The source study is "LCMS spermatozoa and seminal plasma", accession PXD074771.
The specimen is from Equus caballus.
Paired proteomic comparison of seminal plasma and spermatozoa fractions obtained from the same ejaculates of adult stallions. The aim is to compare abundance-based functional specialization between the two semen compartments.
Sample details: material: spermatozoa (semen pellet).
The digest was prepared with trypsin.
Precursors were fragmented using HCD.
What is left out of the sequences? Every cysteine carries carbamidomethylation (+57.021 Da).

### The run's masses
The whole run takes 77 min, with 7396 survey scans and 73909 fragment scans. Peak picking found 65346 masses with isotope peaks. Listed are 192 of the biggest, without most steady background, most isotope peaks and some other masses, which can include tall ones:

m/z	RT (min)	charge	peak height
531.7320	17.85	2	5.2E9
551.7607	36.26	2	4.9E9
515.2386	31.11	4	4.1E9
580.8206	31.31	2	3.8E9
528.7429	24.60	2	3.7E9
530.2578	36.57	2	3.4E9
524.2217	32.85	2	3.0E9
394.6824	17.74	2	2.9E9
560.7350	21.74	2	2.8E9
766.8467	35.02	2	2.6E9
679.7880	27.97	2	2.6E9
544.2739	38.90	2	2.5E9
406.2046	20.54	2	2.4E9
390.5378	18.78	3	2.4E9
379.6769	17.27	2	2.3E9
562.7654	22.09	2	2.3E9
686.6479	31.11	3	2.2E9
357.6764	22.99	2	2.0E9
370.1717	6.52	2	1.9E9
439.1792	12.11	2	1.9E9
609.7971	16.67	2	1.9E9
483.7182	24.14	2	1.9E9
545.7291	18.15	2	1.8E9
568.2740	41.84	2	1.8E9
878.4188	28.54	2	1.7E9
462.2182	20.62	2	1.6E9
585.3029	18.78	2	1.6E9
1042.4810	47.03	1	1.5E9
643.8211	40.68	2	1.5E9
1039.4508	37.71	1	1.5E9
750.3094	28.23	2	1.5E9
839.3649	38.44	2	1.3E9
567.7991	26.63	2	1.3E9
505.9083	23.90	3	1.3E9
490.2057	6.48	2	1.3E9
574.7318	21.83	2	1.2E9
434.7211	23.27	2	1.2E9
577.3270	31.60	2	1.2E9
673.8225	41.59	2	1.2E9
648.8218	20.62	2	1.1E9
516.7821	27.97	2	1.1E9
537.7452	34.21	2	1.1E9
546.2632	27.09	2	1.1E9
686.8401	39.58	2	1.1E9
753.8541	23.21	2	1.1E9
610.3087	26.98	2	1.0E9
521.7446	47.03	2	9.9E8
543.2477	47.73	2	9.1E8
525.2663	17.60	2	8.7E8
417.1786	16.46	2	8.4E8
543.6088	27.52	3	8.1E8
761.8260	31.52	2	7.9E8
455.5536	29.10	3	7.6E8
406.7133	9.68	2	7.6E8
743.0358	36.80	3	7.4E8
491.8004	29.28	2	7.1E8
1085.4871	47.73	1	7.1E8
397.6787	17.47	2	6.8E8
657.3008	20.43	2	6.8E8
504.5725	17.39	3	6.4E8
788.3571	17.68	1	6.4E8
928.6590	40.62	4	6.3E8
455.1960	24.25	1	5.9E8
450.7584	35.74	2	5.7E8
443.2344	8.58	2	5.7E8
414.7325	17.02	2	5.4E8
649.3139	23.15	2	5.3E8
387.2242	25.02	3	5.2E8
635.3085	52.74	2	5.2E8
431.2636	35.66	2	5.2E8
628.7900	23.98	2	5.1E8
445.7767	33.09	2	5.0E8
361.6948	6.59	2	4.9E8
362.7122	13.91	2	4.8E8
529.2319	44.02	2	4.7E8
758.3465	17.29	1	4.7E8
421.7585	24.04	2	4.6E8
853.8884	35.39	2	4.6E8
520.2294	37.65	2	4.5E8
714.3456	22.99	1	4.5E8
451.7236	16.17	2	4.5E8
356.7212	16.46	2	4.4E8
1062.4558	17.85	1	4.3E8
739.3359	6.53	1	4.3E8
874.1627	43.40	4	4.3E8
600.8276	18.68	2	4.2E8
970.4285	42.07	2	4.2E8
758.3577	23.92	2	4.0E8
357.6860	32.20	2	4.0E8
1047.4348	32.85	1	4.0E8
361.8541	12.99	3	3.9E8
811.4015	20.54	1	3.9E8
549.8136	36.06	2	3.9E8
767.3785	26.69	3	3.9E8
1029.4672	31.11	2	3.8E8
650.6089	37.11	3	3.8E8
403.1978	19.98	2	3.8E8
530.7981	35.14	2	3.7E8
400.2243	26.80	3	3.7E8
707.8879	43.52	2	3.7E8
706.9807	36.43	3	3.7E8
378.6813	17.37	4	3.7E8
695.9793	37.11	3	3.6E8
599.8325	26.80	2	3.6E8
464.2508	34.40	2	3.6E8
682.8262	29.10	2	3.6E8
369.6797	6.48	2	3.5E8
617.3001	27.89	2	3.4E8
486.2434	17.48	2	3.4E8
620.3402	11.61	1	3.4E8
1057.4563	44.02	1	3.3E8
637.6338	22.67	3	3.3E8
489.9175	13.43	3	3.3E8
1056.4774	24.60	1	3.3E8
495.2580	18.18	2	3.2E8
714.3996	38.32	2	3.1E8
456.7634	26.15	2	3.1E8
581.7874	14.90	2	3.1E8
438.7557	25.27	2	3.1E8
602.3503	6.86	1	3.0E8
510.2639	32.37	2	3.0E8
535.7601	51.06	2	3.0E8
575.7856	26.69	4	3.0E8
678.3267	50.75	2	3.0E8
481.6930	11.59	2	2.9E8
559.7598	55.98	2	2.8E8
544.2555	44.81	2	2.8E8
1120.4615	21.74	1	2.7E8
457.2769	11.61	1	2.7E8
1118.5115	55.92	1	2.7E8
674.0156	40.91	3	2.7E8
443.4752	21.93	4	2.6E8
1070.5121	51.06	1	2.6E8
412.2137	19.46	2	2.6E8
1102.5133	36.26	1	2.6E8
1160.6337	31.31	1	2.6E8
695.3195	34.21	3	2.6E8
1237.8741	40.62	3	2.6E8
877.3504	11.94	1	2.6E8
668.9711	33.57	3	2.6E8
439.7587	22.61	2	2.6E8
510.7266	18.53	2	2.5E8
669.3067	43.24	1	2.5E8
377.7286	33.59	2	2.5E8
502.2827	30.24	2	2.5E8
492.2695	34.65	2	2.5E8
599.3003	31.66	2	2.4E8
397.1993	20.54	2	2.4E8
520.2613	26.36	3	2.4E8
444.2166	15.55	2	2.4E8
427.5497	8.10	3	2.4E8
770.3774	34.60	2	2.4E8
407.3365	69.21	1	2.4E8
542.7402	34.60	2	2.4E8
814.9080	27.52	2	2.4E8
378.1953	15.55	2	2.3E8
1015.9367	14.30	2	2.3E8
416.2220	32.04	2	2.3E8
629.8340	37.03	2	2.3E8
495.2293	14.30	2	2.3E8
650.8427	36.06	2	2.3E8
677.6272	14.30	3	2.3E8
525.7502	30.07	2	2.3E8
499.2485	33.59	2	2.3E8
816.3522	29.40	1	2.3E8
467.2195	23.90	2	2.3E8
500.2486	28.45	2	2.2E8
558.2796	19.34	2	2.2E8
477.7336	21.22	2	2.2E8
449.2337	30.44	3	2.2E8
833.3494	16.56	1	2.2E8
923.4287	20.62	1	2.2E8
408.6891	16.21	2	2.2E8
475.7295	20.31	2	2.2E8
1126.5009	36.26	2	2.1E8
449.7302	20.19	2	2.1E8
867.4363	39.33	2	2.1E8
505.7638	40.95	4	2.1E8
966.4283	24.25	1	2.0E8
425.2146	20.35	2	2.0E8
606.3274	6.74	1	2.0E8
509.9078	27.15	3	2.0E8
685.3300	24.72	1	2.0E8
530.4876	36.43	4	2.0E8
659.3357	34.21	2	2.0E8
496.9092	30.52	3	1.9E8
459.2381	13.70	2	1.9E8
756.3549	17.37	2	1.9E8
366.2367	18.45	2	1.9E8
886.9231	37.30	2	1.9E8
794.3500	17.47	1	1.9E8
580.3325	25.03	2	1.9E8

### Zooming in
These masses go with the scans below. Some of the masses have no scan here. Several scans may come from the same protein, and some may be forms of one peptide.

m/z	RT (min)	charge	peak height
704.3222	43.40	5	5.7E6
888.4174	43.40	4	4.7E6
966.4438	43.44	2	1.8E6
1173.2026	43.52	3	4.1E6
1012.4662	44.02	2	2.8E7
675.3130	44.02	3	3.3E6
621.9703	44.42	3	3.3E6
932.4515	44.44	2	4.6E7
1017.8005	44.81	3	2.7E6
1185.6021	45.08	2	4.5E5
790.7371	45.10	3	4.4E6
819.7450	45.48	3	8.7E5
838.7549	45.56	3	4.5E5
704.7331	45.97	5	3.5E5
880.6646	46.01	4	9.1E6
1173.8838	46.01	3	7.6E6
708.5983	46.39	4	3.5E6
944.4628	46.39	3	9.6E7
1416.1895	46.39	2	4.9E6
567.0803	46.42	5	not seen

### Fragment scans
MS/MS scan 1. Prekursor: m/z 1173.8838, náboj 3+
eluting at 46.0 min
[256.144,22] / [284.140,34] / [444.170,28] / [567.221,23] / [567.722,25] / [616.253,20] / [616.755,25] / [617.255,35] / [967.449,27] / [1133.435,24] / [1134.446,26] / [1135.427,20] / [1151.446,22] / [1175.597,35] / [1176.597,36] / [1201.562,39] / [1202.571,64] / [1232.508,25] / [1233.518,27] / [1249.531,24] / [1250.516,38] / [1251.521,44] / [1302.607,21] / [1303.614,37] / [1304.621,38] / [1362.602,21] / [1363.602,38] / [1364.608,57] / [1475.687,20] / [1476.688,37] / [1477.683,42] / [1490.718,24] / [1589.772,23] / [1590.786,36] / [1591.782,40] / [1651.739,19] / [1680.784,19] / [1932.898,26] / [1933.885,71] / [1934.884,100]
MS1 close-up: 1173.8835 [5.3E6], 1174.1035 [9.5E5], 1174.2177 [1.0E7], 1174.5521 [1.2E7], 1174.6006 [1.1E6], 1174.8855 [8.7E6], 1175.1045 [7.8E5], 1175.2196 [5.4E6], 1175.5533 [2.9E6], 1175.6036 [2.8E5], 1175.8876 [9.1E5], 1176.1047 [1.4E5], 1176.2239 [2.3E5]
Sequence: no confident match

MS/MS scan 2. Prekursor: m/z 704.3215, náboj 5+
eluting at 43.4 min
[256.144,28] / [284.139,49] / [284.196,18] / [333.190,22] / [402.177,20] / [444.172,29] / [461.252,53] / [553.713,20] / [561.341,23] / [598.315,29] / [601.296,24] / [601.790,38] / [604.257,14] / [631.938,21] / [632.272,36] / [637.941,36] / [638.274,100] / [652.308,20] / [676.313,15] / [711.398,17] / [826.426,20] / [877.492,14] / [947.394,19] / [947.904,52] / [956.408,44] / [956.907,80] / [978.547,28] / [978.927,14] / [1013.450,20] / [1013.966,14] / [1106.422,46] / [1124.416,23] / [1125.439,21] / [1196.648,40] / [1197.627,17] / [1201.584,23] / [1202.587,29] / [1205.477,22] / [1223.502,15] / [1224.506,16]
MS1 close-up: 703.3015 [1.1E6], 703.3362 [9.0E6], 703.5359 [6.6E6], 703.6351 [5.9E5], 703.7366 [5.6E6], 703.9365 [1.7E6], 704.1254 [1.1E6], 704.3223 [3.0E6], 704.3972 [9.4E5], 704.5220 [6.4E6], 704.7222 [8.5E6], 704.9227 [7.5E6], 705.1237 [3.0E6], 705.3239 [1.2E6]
Sequence: unidentified

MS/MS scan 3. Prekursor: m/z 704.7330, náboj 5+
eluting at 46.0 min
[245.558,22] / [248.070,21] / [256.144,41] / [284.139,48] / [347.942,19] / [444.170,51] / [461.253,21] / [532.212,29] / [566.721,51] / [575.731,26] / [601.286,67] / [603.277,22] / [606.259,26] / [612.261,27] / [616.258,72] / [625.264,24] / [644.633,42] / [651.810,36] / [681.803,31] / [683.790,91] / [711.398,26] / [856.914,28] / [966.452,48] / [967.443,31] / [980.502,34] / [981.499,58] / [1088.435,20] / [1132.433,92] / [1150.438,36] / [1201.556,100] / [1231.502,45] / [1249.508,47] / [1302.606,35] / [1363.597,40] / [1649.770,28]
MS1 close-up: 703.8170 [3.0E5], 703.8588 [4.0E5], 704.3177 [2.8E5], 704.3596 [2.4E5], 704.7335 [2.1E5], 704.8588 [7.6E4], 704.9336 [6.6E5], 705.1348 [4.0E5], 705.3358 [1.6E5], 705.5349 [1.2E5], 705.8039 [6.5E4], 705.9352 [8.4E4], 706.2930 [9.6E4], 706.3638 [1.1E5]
Sequence: no peptide assigned

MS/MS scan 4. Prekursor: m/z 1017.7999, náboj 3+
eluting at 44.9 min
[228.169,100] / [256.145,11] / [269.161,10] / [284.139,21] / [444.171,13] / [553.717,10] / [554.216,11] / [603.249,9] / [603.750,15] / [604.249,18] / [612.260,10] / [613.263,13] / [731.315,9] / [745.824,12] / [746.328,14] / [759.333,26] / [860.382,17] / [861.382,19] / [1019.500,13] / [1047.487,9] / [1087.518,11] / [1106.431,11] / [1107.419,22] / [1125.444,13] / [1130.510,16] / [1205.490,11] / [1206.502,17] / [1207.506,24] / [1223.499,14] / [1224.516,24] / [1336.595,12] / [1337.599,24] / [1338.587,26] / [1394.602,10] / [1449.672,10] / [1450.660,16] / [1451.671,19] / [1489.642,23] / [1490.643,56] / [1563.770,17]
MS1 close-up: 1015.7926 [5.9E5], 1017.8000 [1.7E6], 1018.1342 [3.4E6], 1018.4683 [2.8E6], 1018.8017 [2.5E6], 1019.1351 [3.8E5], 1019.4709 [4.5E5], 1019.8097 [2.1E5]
Sequence: TYHTCTTDGSVLLIPWCSVTPDYDLH (prob. 0.90)
From: Fibronectin type-II domain-containing protein (LOC100070087, A0A3Q2HNU3)
Explained peaks:
m/z 269.161: y2
m/z 759.333: y6
m/z 860.382: y7
m/z 1206.502: y10
m/z 1489.642: y12
m/z 1223.499: b11
m/z 612.260: b11^2
m/z 1336.595: b12
m/z 1449.672: b13
m/z 1106.431: b10-H2O
m/z 553.717: b10-H2O^2
m/z 1205.490: b11-H2O
m/z 603.249: b11-H2O^2
m/z 1087.518: b19-H2O^2
m/z 444.171: internal PWC
m/z 731.315: internal PWCSVT
m/z 554.216: b10-H2O^2 13C
m/z 1207.506: y10 13C

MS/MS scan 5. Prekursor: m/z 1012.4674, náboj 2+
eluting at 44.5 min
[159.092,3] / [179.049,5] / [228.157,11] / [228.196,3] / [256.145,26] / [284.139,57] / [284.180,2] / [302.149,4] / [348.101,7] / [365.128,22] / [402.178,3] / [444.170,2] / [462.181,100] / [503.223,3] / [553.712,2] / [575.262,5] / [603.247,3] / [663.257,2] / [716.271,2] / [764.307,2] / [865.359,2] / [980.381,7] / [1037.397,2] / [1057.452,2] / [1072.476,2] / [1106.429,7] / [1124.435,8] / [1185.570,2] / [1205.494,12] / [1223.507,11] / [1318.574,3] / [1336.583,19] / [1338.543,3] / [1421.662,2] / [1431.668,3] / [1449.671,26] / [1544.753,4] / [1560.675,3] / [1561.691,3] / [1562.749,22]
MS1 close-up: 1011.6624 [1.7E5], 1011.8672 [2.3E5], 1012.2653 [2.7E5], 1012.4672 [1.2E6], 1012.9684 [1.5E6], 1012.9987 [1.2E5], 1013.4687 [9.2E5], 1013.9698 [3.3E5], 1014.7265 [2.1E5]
Against scan 4, this peptide measures about 1027.46 Da lighter. The peaks in common include that scan's b11, b12 and b13. Shifted by that mass: scan 4's y10 to 179.049 (y1 here), y12 to 462.181 (y3 here).
Sequence: TYHTCTTDGSVLLIPWC (prob. 0.99)
From: Fibronectin type-II domain-containing protein (LOC100070087, A0A3Q2HNU3)
Explained peaks:
m/z 179.049: y1
m/z 365.128: y2
m/z 462.181: y3
m/z 575.262: y4
m/z 402.178: b3
m/z 503.223: b4
m/z 663.257: b5
m/z 764.307: b6
m/z 865.359: b7
m/z 980.381: b8
m/z 1037.397: b9
m/z 1124.435: b10
m/z 1223.507: b11
m/z 1336.583: b12
m/z 1449.671: b13
m/z 1562.749: b14
m/z 444.170: y3-H2O
m/z 1106.429: b10-H2O
m/z 553.712: b10-H2O^2
m/z 1205.494: b11-H2O
m/z 603.247: b11-H2O^2
m/z 1318.574: b12-H2O
m/z 1431.668: b13-H2O
m/z 1544.753: b14-H2O
m/z 256.145: internal PW-CO
m/z 284.139: internal PW
m/z 159.092: imm W

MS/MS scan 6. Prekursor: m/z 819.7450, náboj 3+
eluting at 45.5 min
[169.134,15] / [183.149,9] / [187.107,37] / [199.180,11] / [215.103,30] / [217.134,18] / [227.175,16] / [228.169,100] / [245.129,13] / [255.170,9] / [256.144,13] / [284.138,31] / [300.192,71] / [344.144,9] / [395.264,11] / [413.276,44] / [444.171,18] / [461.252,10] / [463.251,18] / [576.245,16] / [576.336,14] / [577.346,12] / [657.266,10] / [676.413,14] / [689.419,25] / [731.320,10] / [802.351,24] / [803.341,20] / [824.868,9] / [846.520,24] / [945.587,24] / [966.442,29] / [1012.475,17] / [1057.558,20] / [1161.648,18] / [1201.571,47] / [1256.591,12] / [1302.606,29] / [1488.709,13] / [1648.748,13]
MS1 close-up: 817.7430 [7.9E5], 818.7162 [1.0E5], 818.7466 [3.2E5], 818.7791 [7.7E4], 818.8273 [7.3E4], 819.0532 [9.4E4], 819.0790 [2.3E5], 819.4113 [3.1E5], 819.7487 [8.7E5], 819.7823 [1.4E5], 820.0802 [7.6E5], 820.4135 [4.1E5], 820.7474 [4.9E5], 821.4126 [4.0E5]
Sequence: SVLLIPWCSVTPDYDLHGAWK (prob. 0.90)
From: Fibronectin type-II domain-containing protein (LOC100070087, A0A3Q2HNU3)
Explained peaks:
m/z 461.252: y4
m/z 1201.571: y10
m/z 1302.606: y11
m/z 1488.709: y13
m/z 1648.748: y14
m/z 824.868: y14^2
m/z 966.442: y16^2
m/z 187.107: b2
m/z 300.192: b3
m/z 413.276: b4
m/z 395.264: b4-H2O
m/z 444.171: internal PWC
m/z 731.320: internal PWCSVT

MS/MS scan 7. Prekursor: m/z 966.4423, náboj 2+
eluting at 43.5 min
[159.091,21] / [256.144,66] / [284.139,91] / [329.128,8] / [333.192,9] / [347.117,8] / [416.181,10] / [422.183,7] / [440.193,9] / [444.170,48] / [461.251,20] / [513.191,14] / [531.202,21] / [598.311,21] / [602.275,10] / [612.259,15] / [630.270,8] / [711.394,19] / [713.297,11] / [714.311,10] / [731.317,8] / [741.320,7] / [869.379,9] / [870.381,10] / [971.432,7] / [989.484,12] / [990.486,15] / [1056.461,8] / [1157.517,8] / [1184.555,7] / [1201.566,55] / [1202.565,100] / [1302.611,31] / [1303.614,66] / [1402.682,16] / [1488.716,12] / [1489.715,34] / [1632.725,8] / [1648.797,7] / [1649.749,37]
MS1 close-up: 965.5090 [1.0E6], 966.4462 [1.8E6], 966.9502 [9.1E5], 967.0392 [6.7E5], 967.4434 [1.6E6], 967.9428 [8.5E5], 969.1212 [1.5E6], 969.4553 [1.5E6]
Relative to scan 6, the neutral mass is about 525.34 Da lighter. Recurring here: that scan's y4, y10, y11 and y13.
Sequence: PWCSVTPDYDLHGAWK (prob. 0.99)
From: Fibronectin type-II domain-containing protein (LOC100070087, A0A3Q2HNU3)
Explained peaks:
m/z 333.192: y2
m/z 461.251: y4
m/z 598.311: y5
m/z 711.394: y6
m/z 989.484: y8
m/z 1201.566: y10
m/z 1302.611: y11
m/z 1488.716: y13
m/z 284.139: b2
m/z 444.170: b3
m/z 531.202: b4
m/z 630.270: b5
m/z 731.317: b6
m/z 513.191: b4-H2O
m/z 612.259: b5-H2O
m/z 256.144: a2
m/z 602.275: a5
m/z 347.117: internal WC
m/z 741.320: internal PDYDLH
m/z 159.091: imm W
m/z 990.486: y8 13C

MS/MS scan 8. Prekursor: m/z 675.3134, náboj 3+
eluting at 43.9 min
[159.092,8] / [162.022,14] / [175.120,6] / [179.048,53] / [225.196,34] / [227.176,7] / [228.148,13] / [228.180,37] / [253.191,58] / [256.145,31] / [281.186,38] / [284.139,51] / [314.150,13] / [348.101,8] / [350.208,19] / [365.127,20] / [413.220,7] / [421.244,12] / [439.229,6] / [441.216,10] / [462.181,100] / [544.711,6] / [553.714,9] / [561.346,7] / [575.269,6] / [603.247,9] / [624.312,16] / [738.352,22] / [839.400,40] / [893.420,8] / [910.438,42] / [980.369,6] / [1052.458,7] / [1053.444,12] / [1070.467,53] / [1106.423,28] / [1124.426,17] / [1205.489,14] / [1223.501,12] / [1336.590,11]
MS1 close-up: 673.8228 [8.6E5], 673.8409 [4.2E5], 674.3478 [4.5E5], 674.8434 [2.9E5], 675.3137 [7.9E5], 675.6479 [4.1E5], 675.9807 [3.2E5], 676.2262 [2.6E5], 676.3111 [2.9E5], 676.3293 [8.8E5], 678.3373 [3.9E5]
Same neutral mass as scan 5, in a different charge state. The peaks in common include that scan's b8, b10, b11, b12, y1, y2, y3 and y4.
Sequence: TYHTCTTDGSVLLIPWC (prob. 0.99)
From: Fibronectin type-II domain-containing protein (LOC100070087, A0A3Q2HNU3)
Explained peaks:
m/z 179.048: y1
m/z 365.127: y2
m/z 462.181: y3
m/z 575.269: y4
m/z 980.369: b8
m/z 1124.426: b10
m/z 1223.501: b11
m/z 1336.590: b12
m/z 1106.423: b10-H2O
m/z 553.714: b10-H2O^2
m/z 1205.489: b11-H2O
m/z 603.247: b11-H2O^2
m/z 159.092: imm W

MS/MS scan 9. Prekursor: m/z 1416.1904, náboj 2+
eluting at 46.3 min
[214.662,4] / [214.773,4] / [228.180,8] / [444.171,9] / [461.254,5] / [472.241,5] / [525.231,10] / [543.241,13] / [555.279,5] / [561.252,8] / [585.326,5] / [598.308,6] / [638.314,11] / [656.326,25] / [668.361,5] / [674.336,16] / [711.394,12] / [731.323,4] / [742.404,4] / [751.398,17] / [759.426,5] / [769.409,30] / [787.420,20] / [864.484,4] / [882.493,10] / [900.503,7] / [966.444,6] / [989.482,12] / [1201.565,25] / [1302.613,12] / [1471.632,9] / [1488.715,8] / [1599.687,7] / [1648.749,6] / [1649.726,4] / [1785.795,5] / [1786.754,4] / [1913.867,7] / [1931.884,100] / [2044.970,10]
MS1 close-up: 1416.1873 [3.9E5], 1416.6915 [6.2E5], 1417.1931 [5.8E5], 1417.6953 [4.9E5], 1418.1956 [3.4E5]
Compared with scan 6, this peptide measures about 374.15 Da heavier. Shared peaks include that scan's y4, y10, y11, y13, y14 and y16^2. Moved by the same mass: that scan's b2 to 561.252 (b6 here), b3 to 674.336 (b7 here), b4 to 787.420 (b8 here).
Sequence: TTDGSVLLIPWCSVTPDYDLHGAWK (prob. 0.99)
From: Fibronectin type-II domain-containing protein (LOC100070087, A0A3Q2HNU3)
Explained peaks:
m/z 461.254: y4
m/z 598.308: y5
m/z 711.394: y6
m/z 989.482: y8
m/z 1201.565: y10
m/z 1302.613: y11
m/z 1488.715: y13
m/z 1648.749: y14
m/z 1931.884: y16
m/z 966.444: y16^2
m/z 2044.970: y17
m/z 561.252: b6
m/z 674.336: b7
m/z 787.420: b8
m/z 900.503: b9
m/z 1913.867: y16-H2O
m/z 444.171: b5-H2O
m/z 543.241: b6-H2O
m/z 656.326: b7-H2O
m/z 769.409: b8-H2O
m/z 882.493: b9-H2O
m/z 759.426: a8
m/z 731.323: internal PWCSVT

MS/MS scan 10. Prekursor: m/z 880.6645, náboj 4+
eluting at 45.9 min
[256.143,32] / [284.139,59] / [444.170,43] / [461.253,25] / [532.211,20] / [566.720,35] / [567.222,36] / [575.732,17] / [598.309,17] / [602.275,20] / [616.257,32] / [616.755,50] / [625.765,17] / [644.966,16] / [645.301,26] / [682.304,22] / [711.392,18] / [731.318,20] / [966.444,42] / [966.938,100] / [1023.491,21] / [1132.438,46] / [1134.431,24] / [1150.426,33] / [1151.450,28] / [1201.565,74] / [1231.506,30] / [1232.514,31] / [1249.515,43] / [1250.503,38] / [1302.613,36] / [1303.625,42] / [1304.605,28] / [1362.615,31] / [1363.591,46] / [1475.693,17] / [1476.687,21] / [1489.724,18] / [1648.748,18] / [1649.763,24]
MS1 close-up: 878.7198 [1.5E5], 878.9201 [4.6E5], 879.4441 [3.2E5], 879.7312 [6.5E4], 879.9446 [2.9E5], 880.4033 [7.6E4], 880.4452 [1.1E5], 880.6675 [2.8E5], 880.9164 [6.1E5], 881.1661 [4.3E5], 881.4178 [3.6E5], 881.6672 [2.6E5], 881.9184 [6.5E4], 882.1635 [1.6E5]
Sequence: no confident match

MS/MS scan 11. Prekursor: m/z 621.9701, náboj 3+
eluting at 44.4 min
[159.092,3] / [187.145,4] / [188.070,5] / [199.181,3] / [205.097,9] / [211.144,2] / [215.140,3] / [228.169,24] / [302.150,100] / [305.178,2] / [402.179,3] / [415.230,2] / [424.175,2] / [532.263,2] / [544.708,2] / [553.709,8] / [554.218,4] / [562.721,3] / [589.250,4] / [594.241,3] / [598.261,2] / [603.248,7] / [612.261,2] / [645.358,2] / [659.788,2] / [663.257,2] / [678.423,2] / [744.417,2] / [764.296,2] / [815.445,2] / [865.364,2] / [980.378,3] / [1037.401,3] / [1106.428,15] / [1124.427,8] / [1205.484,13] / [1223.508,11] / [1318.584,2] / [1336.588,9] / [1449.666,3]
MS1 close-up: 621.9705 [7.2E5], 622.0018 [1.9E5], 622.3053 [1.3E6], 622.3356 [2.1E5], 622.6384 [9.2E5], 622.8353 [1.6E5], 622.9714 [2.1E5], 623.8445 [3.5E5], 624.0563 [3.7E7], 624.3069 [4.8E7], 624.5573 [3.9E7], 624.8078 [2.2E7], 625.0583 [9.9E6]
Compared with scan 8, the neutral mass is about 160.03 Da lighter. Shared peaks include scan 8's b8, b10, b11 and b12. Moved by the same mass: that scan's y2 to 205.097 (y1 here), y3 to 302.150 (y2 here), y4 to 415.230 (y3 here).
Sequence: TYHTCTTDGSVLLIPW (prob. 0.99)
From: Fibronectin type-II domain-containing protein (LOC100070087, A0A3Q2HNU3)
Explained peaks:
m/z 205.097: y1
m/z 302.150: y2
m/z 415.230: y3
m/z 402.179: b3
m/z 663.257: b5
m/z 764.296: b6
m/z 865.364: b7
m/z 980.378: b8
m/z 1037.401: b9
m/z 1124.427: b10
m/z 562.721: b10^2
m/z 1223.508: b11
m/z 612.261: b11^2
m/z 1336.588: b12
m/z 1449.666: b13
m/z 424.175: b7-H2O^2
m/z 1106.428: b10-H2O
m/z 553.709: b10-H2O^2
m/z 1205.484: b11-H2O
m/z 603.248: b11-H2O^2
m/z 1318.584: b12-H2O
m/z 659.788: b12-H2O^2
m/z 211.144: internal IP
m/z 159.092: imm W

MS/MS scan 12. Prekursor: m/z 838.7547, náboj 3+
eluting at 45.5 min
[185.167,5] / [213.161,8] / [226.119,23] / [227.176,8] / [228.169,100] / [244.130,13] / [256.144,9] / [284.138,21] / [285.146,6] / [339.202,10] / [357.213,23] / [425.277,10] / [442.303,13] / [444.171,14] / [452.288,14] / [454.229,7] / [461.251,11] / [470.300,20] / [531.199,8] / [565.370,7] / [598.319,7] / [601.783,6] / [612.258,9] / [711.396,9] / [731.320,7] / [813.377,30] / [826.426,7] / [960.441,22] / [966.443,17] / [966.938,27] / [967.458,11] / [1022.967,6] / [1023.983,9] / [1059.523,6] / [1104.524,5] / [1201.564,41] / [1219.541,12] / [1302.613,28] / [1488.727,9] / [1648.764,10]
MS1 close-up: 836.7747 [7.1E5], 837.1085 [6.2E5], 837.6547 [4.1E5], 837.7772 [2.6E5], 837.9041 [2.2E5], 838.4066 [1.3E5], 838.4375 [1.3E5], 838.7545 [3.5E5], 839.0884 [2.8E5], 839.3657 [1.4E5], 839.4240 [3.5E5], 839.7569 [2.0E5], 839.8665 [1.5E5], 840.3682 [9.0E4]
Relative to scan 6, this peptide measures about 57.03 Da heavier. The peaks in common include that scan's y4, y10, y11, y13, y14 and y16^2. Shifted by that mass: scan 6's b2 to 244.130 (b3 here), b3 to 357.213 (b4 here), b4 to 470.300 (b5 here).
Sequence: GSVLLIPWCSVTPDYDLHGAWK (prob. 0.99)
From: Fibronectin type-II domain-containing protein (LOC100070087, A0A3Q2HNU3)
Explained peaks:
m/z 461.251: y4
m/z 598.319: y5
m/z 711.396: y6
m/z 826.426: y7
m/z 1104.524: y9
m/z 1201.564: y10
m/z 1302.613: y11
m/z 1488.727: y13
m/z 1648.764: y14
m/z 966.443: y16^2
m/z 1022.967: y17^2
m/z 244.130: b3
m/z 357.213: b4
m/z 470.300: b5
m/z 226.119: b3-H2O
m/z 339.202: b4-H2O
m/z 452.288: b5-H2O
m/z 565.370: b6-H2O
m/z 442.303: a5
m/z 185.167: internal VL-CO
m/z 213.161: internal VL
m/z 227.176: internal LL
m/z 256.144: internal PW-CO
m/z 284.138: internal PW
m/z 444.171: internal PWC
m/z 731.320: internal PWCSVT
m/z 966.938: y16^2 13C

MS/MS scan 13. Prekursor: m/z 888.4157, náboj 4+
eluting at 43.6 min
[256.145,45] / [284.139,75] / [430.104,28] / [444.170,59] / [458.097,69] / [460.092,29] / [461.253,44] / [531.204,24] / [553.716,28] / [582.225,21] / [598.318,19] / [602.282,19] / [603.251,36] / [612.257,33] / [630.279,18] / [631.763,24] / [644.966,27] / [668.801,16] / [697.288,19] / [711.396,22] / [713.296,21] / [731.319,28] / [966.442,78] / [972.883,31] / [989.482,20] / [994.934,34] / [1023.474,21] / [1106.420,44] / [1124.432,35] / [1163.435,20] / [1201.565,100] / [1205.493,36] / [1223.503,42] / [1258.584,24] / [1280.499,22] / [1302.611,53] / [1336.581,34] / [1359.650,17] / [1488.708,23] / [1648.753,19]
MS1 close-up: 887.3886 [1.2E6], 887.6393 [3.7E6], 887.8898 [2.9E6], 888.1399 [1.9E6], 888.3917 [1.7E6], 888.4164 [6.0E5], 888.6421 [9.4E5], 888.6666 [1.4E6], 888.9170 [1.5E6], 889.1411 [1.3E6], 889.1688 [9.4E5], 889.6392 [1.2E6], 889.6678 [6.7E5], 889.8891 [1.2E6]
Sequence: none found

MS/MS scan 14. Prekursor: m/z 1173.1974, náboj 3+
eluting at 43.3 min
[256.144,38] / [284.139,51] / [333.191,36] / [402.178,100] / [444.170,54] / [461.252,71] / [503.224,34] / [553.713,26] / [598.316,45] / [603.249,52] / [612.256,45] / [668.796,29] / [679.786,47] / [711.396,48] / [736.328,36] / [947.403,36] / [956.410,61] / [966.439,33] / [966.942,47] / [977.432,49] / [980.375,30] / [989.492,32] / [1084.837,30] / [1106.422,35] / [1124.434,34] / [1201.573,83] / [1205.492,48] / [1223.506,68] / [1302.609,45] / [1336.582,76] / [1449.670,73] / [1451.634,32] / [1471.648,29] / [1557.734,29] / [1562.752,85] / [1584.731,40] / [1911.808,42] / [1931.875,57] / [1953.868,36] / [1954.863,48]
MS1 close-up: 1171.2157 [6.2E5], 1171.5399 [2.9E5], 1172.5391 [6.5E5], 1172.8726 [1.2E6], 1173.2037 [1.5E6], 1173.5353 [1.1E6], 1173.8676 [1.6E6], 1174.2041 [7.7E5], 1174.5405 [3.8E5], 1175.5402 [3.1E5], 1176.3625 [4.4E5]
Sequence: unassigned

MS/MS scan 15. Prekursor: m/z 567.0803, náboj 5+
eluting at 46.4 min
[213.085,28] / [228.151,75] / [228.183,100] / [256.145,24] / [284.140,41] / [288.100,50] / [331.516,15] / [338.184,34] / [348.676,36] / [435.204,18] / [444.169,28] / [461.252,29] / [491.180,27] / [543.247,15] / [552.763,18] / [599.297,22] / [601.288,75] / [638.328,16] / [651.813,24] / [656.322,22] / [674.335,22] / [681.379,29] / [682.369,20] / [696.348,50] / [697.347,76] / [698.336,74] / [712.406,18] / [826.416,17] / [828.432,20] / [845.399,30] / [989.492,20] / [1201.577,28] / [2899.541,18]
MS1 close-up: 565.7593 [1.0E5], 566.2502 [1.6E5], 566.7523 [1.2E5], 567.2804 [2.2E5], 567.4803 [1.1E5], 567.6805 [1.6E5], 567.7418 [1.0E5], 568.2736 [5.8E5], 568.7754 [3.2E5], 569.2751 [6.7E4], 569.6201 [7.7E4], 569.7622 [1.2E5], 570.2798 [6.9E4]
The same neutral mass as scan 9, at another charge and at about the same time. The peaks in common include that scan's b7, y4, y8 and y10.
Sequence: TTDGSVLLIPWCSVTPDYDLHGAWK (prob. 0.90)
From: Fibronectin type-II domain-containing protein (LOC100070087, A0A3Q2HNU3)
Explained peaks:
m/z 461.252: y4
m/z 826.416: y7
m/z 989.492: y8
m/z 552.763: y9^2
m/z 1201.577: y10
m/z 601.288: y10^2
m/z 651.813: y11^2
m/z 674.335: b7
m/z 444.169: b5-H2O
m/z 543.247: b6-H2O
m/z 656.322: b7-H2O
m/z 491.180: internal PDYD

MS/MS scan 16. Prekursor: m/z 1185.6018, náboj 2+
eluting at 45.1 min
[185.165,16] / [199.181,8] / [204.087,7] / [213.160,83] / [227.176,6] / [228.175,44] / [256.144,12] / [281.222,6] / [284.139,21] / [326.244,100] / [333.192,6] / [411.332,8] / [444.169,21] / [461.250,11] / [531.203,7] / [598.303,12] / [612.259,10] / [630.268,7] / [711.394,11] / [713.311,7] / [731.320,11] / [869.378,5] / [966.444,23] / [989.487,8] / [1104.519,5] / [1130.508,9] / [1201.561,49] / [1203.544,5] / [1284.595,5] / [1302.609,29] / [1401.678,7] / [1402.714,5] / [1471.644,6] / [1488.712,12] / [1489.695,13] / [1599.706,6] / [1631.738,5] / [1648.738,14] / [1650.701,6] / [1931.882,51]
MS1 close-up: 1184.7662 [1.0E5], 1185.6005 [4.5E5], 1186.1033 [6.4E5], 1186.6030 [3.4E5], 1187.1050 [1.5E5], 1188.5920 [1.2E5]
Relative to scan 6, the neutral mass is about 87.02 Da lighter. The peaks in common include scan 6's y4, y10, y11, y13, y14 and y16^2. Shifted by that mass: scan 6's b4 to 326.244 (b3 here).
Sequence: VLLIPWCSVTPDYDLHGAWK (prob. 0.99)
From: Fibronectin type-II domain-containing protein (LOC100070087, A0A3Q2HNU3)
Explained peaks:
m/z 333.192: y2
m/z 461.250: y4
m/z 598.303: y5
m/z 711.394: y6
m/z 989.487: y8
m/z 1104.519: y9
m/z 1201.561: y10
m/z 1302.609: y11
m/z 1401.678: y12
m/z 1488.712: y13
m/z 1648.738: y14
m/z 1931.882: y16
m/z 966.444: y16^2
m/z 213.160: b2
m/z 326.244: b3
m/z 1284.595: y11-H2O
m/z 185.165: a2
m/z 199.181: internal LL-CO
m/z 227.176: internal LL
m/z 256.144: internal PW-CO
m/z 284.139: internal PW
m/z 444.169: internal PWC
m/z 531.203: internal PWCS
m/z 630.268: internal PWCSV
m/z 731.320: internal PWCSVT

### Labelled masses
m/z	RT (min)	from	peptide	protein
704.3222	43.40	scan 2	unknown	-
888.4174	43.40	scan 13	unknown	-
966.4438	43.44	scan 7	PWCSVTPDYDLHGAWK	Fibronectin type-II domain-containing protein (A0A3Q2HNU3)
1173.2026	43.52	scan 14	unknown	-
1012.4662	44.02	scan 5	TYHTCTTDGSVLLIPWC	Fibronectin type-II domain-containing protein (A0A3Q2HNU3)
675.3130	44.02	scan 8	TYHTCTTDGSVLLIPWC	Fibronectin type-II domain-containing protein (A0A3Q2HNU3)
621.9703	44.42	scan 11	TYHTCTTDGSVLLIPW	Fibronectin type-II domain-containing protein (A0A3Q2HNU3)
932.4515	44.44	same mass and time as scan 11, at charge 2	TYHTCTTDGSVLLIPW	Fibronectin type-II domain-containing protein (A0A3Q2HNU3)
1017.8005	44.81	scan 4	TYHTCTTDGSVLLIPWCSVTPDYDLH	Fibronectin type-II domain-containing protein (A0A3Q2HNU3)
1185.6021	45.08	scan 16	VLLIPWCSVTPDYDLHGAWK	Fibronectin type-II domain-containing protein (A0A3Q2HNU3)
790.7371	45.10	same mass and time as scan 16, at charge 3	VLLIPWCSVTPDYDLHGAWK	Fibronectin type-II domain-containing protein (A0A3Q2HNU3)
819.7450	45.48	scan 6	SVLLIPWCSVTPDYDLHGAWK	Fibronectin type-II domain-containing protein (A0A3Q2HNU3)
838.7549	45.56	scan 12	GSVLLIPWCSVTPDYDLHGAWK	Fibronectin type-II domain-containing protein (A0A3Q2HNU3)
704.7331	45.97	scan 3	unknown	-
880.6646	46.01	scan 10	unknown	-
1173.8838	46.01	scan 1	unknown	-
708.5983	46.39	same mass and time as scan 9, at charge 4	TTDGSVLLIPWCSVTPDYDLHGAWK	Fibronectin type-II domain-containing protein (A0A3Q2HNU3)
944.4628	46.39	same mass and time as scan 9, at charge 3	TTDGSVLLIPWCSVTPDYDLHGAWK	Fibronectin type-II domain-containing protein (A0A3Q2HNU3)
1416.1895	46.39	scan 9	TTDGSVLLIPWCSVTPDYDLHGAWK	Fibronectin type-II domain-containing protein (A0A3Q2HNU3)
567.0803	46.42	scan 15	TTDGSVLLIPWCSVTPDYDLHGAWK	Fibronectin type-II domain-containing protein (A0A3Q2HNU3)

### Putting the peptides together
- Scans 4, 5, 6, 7, 8, 9, 11, 12, 15 and 16: 8 peptides of Fibronectin type-II domain-containing protein (LOC100070087, A0A3Q2HNU3). These scans cover residues 99-128 of its 131 residues.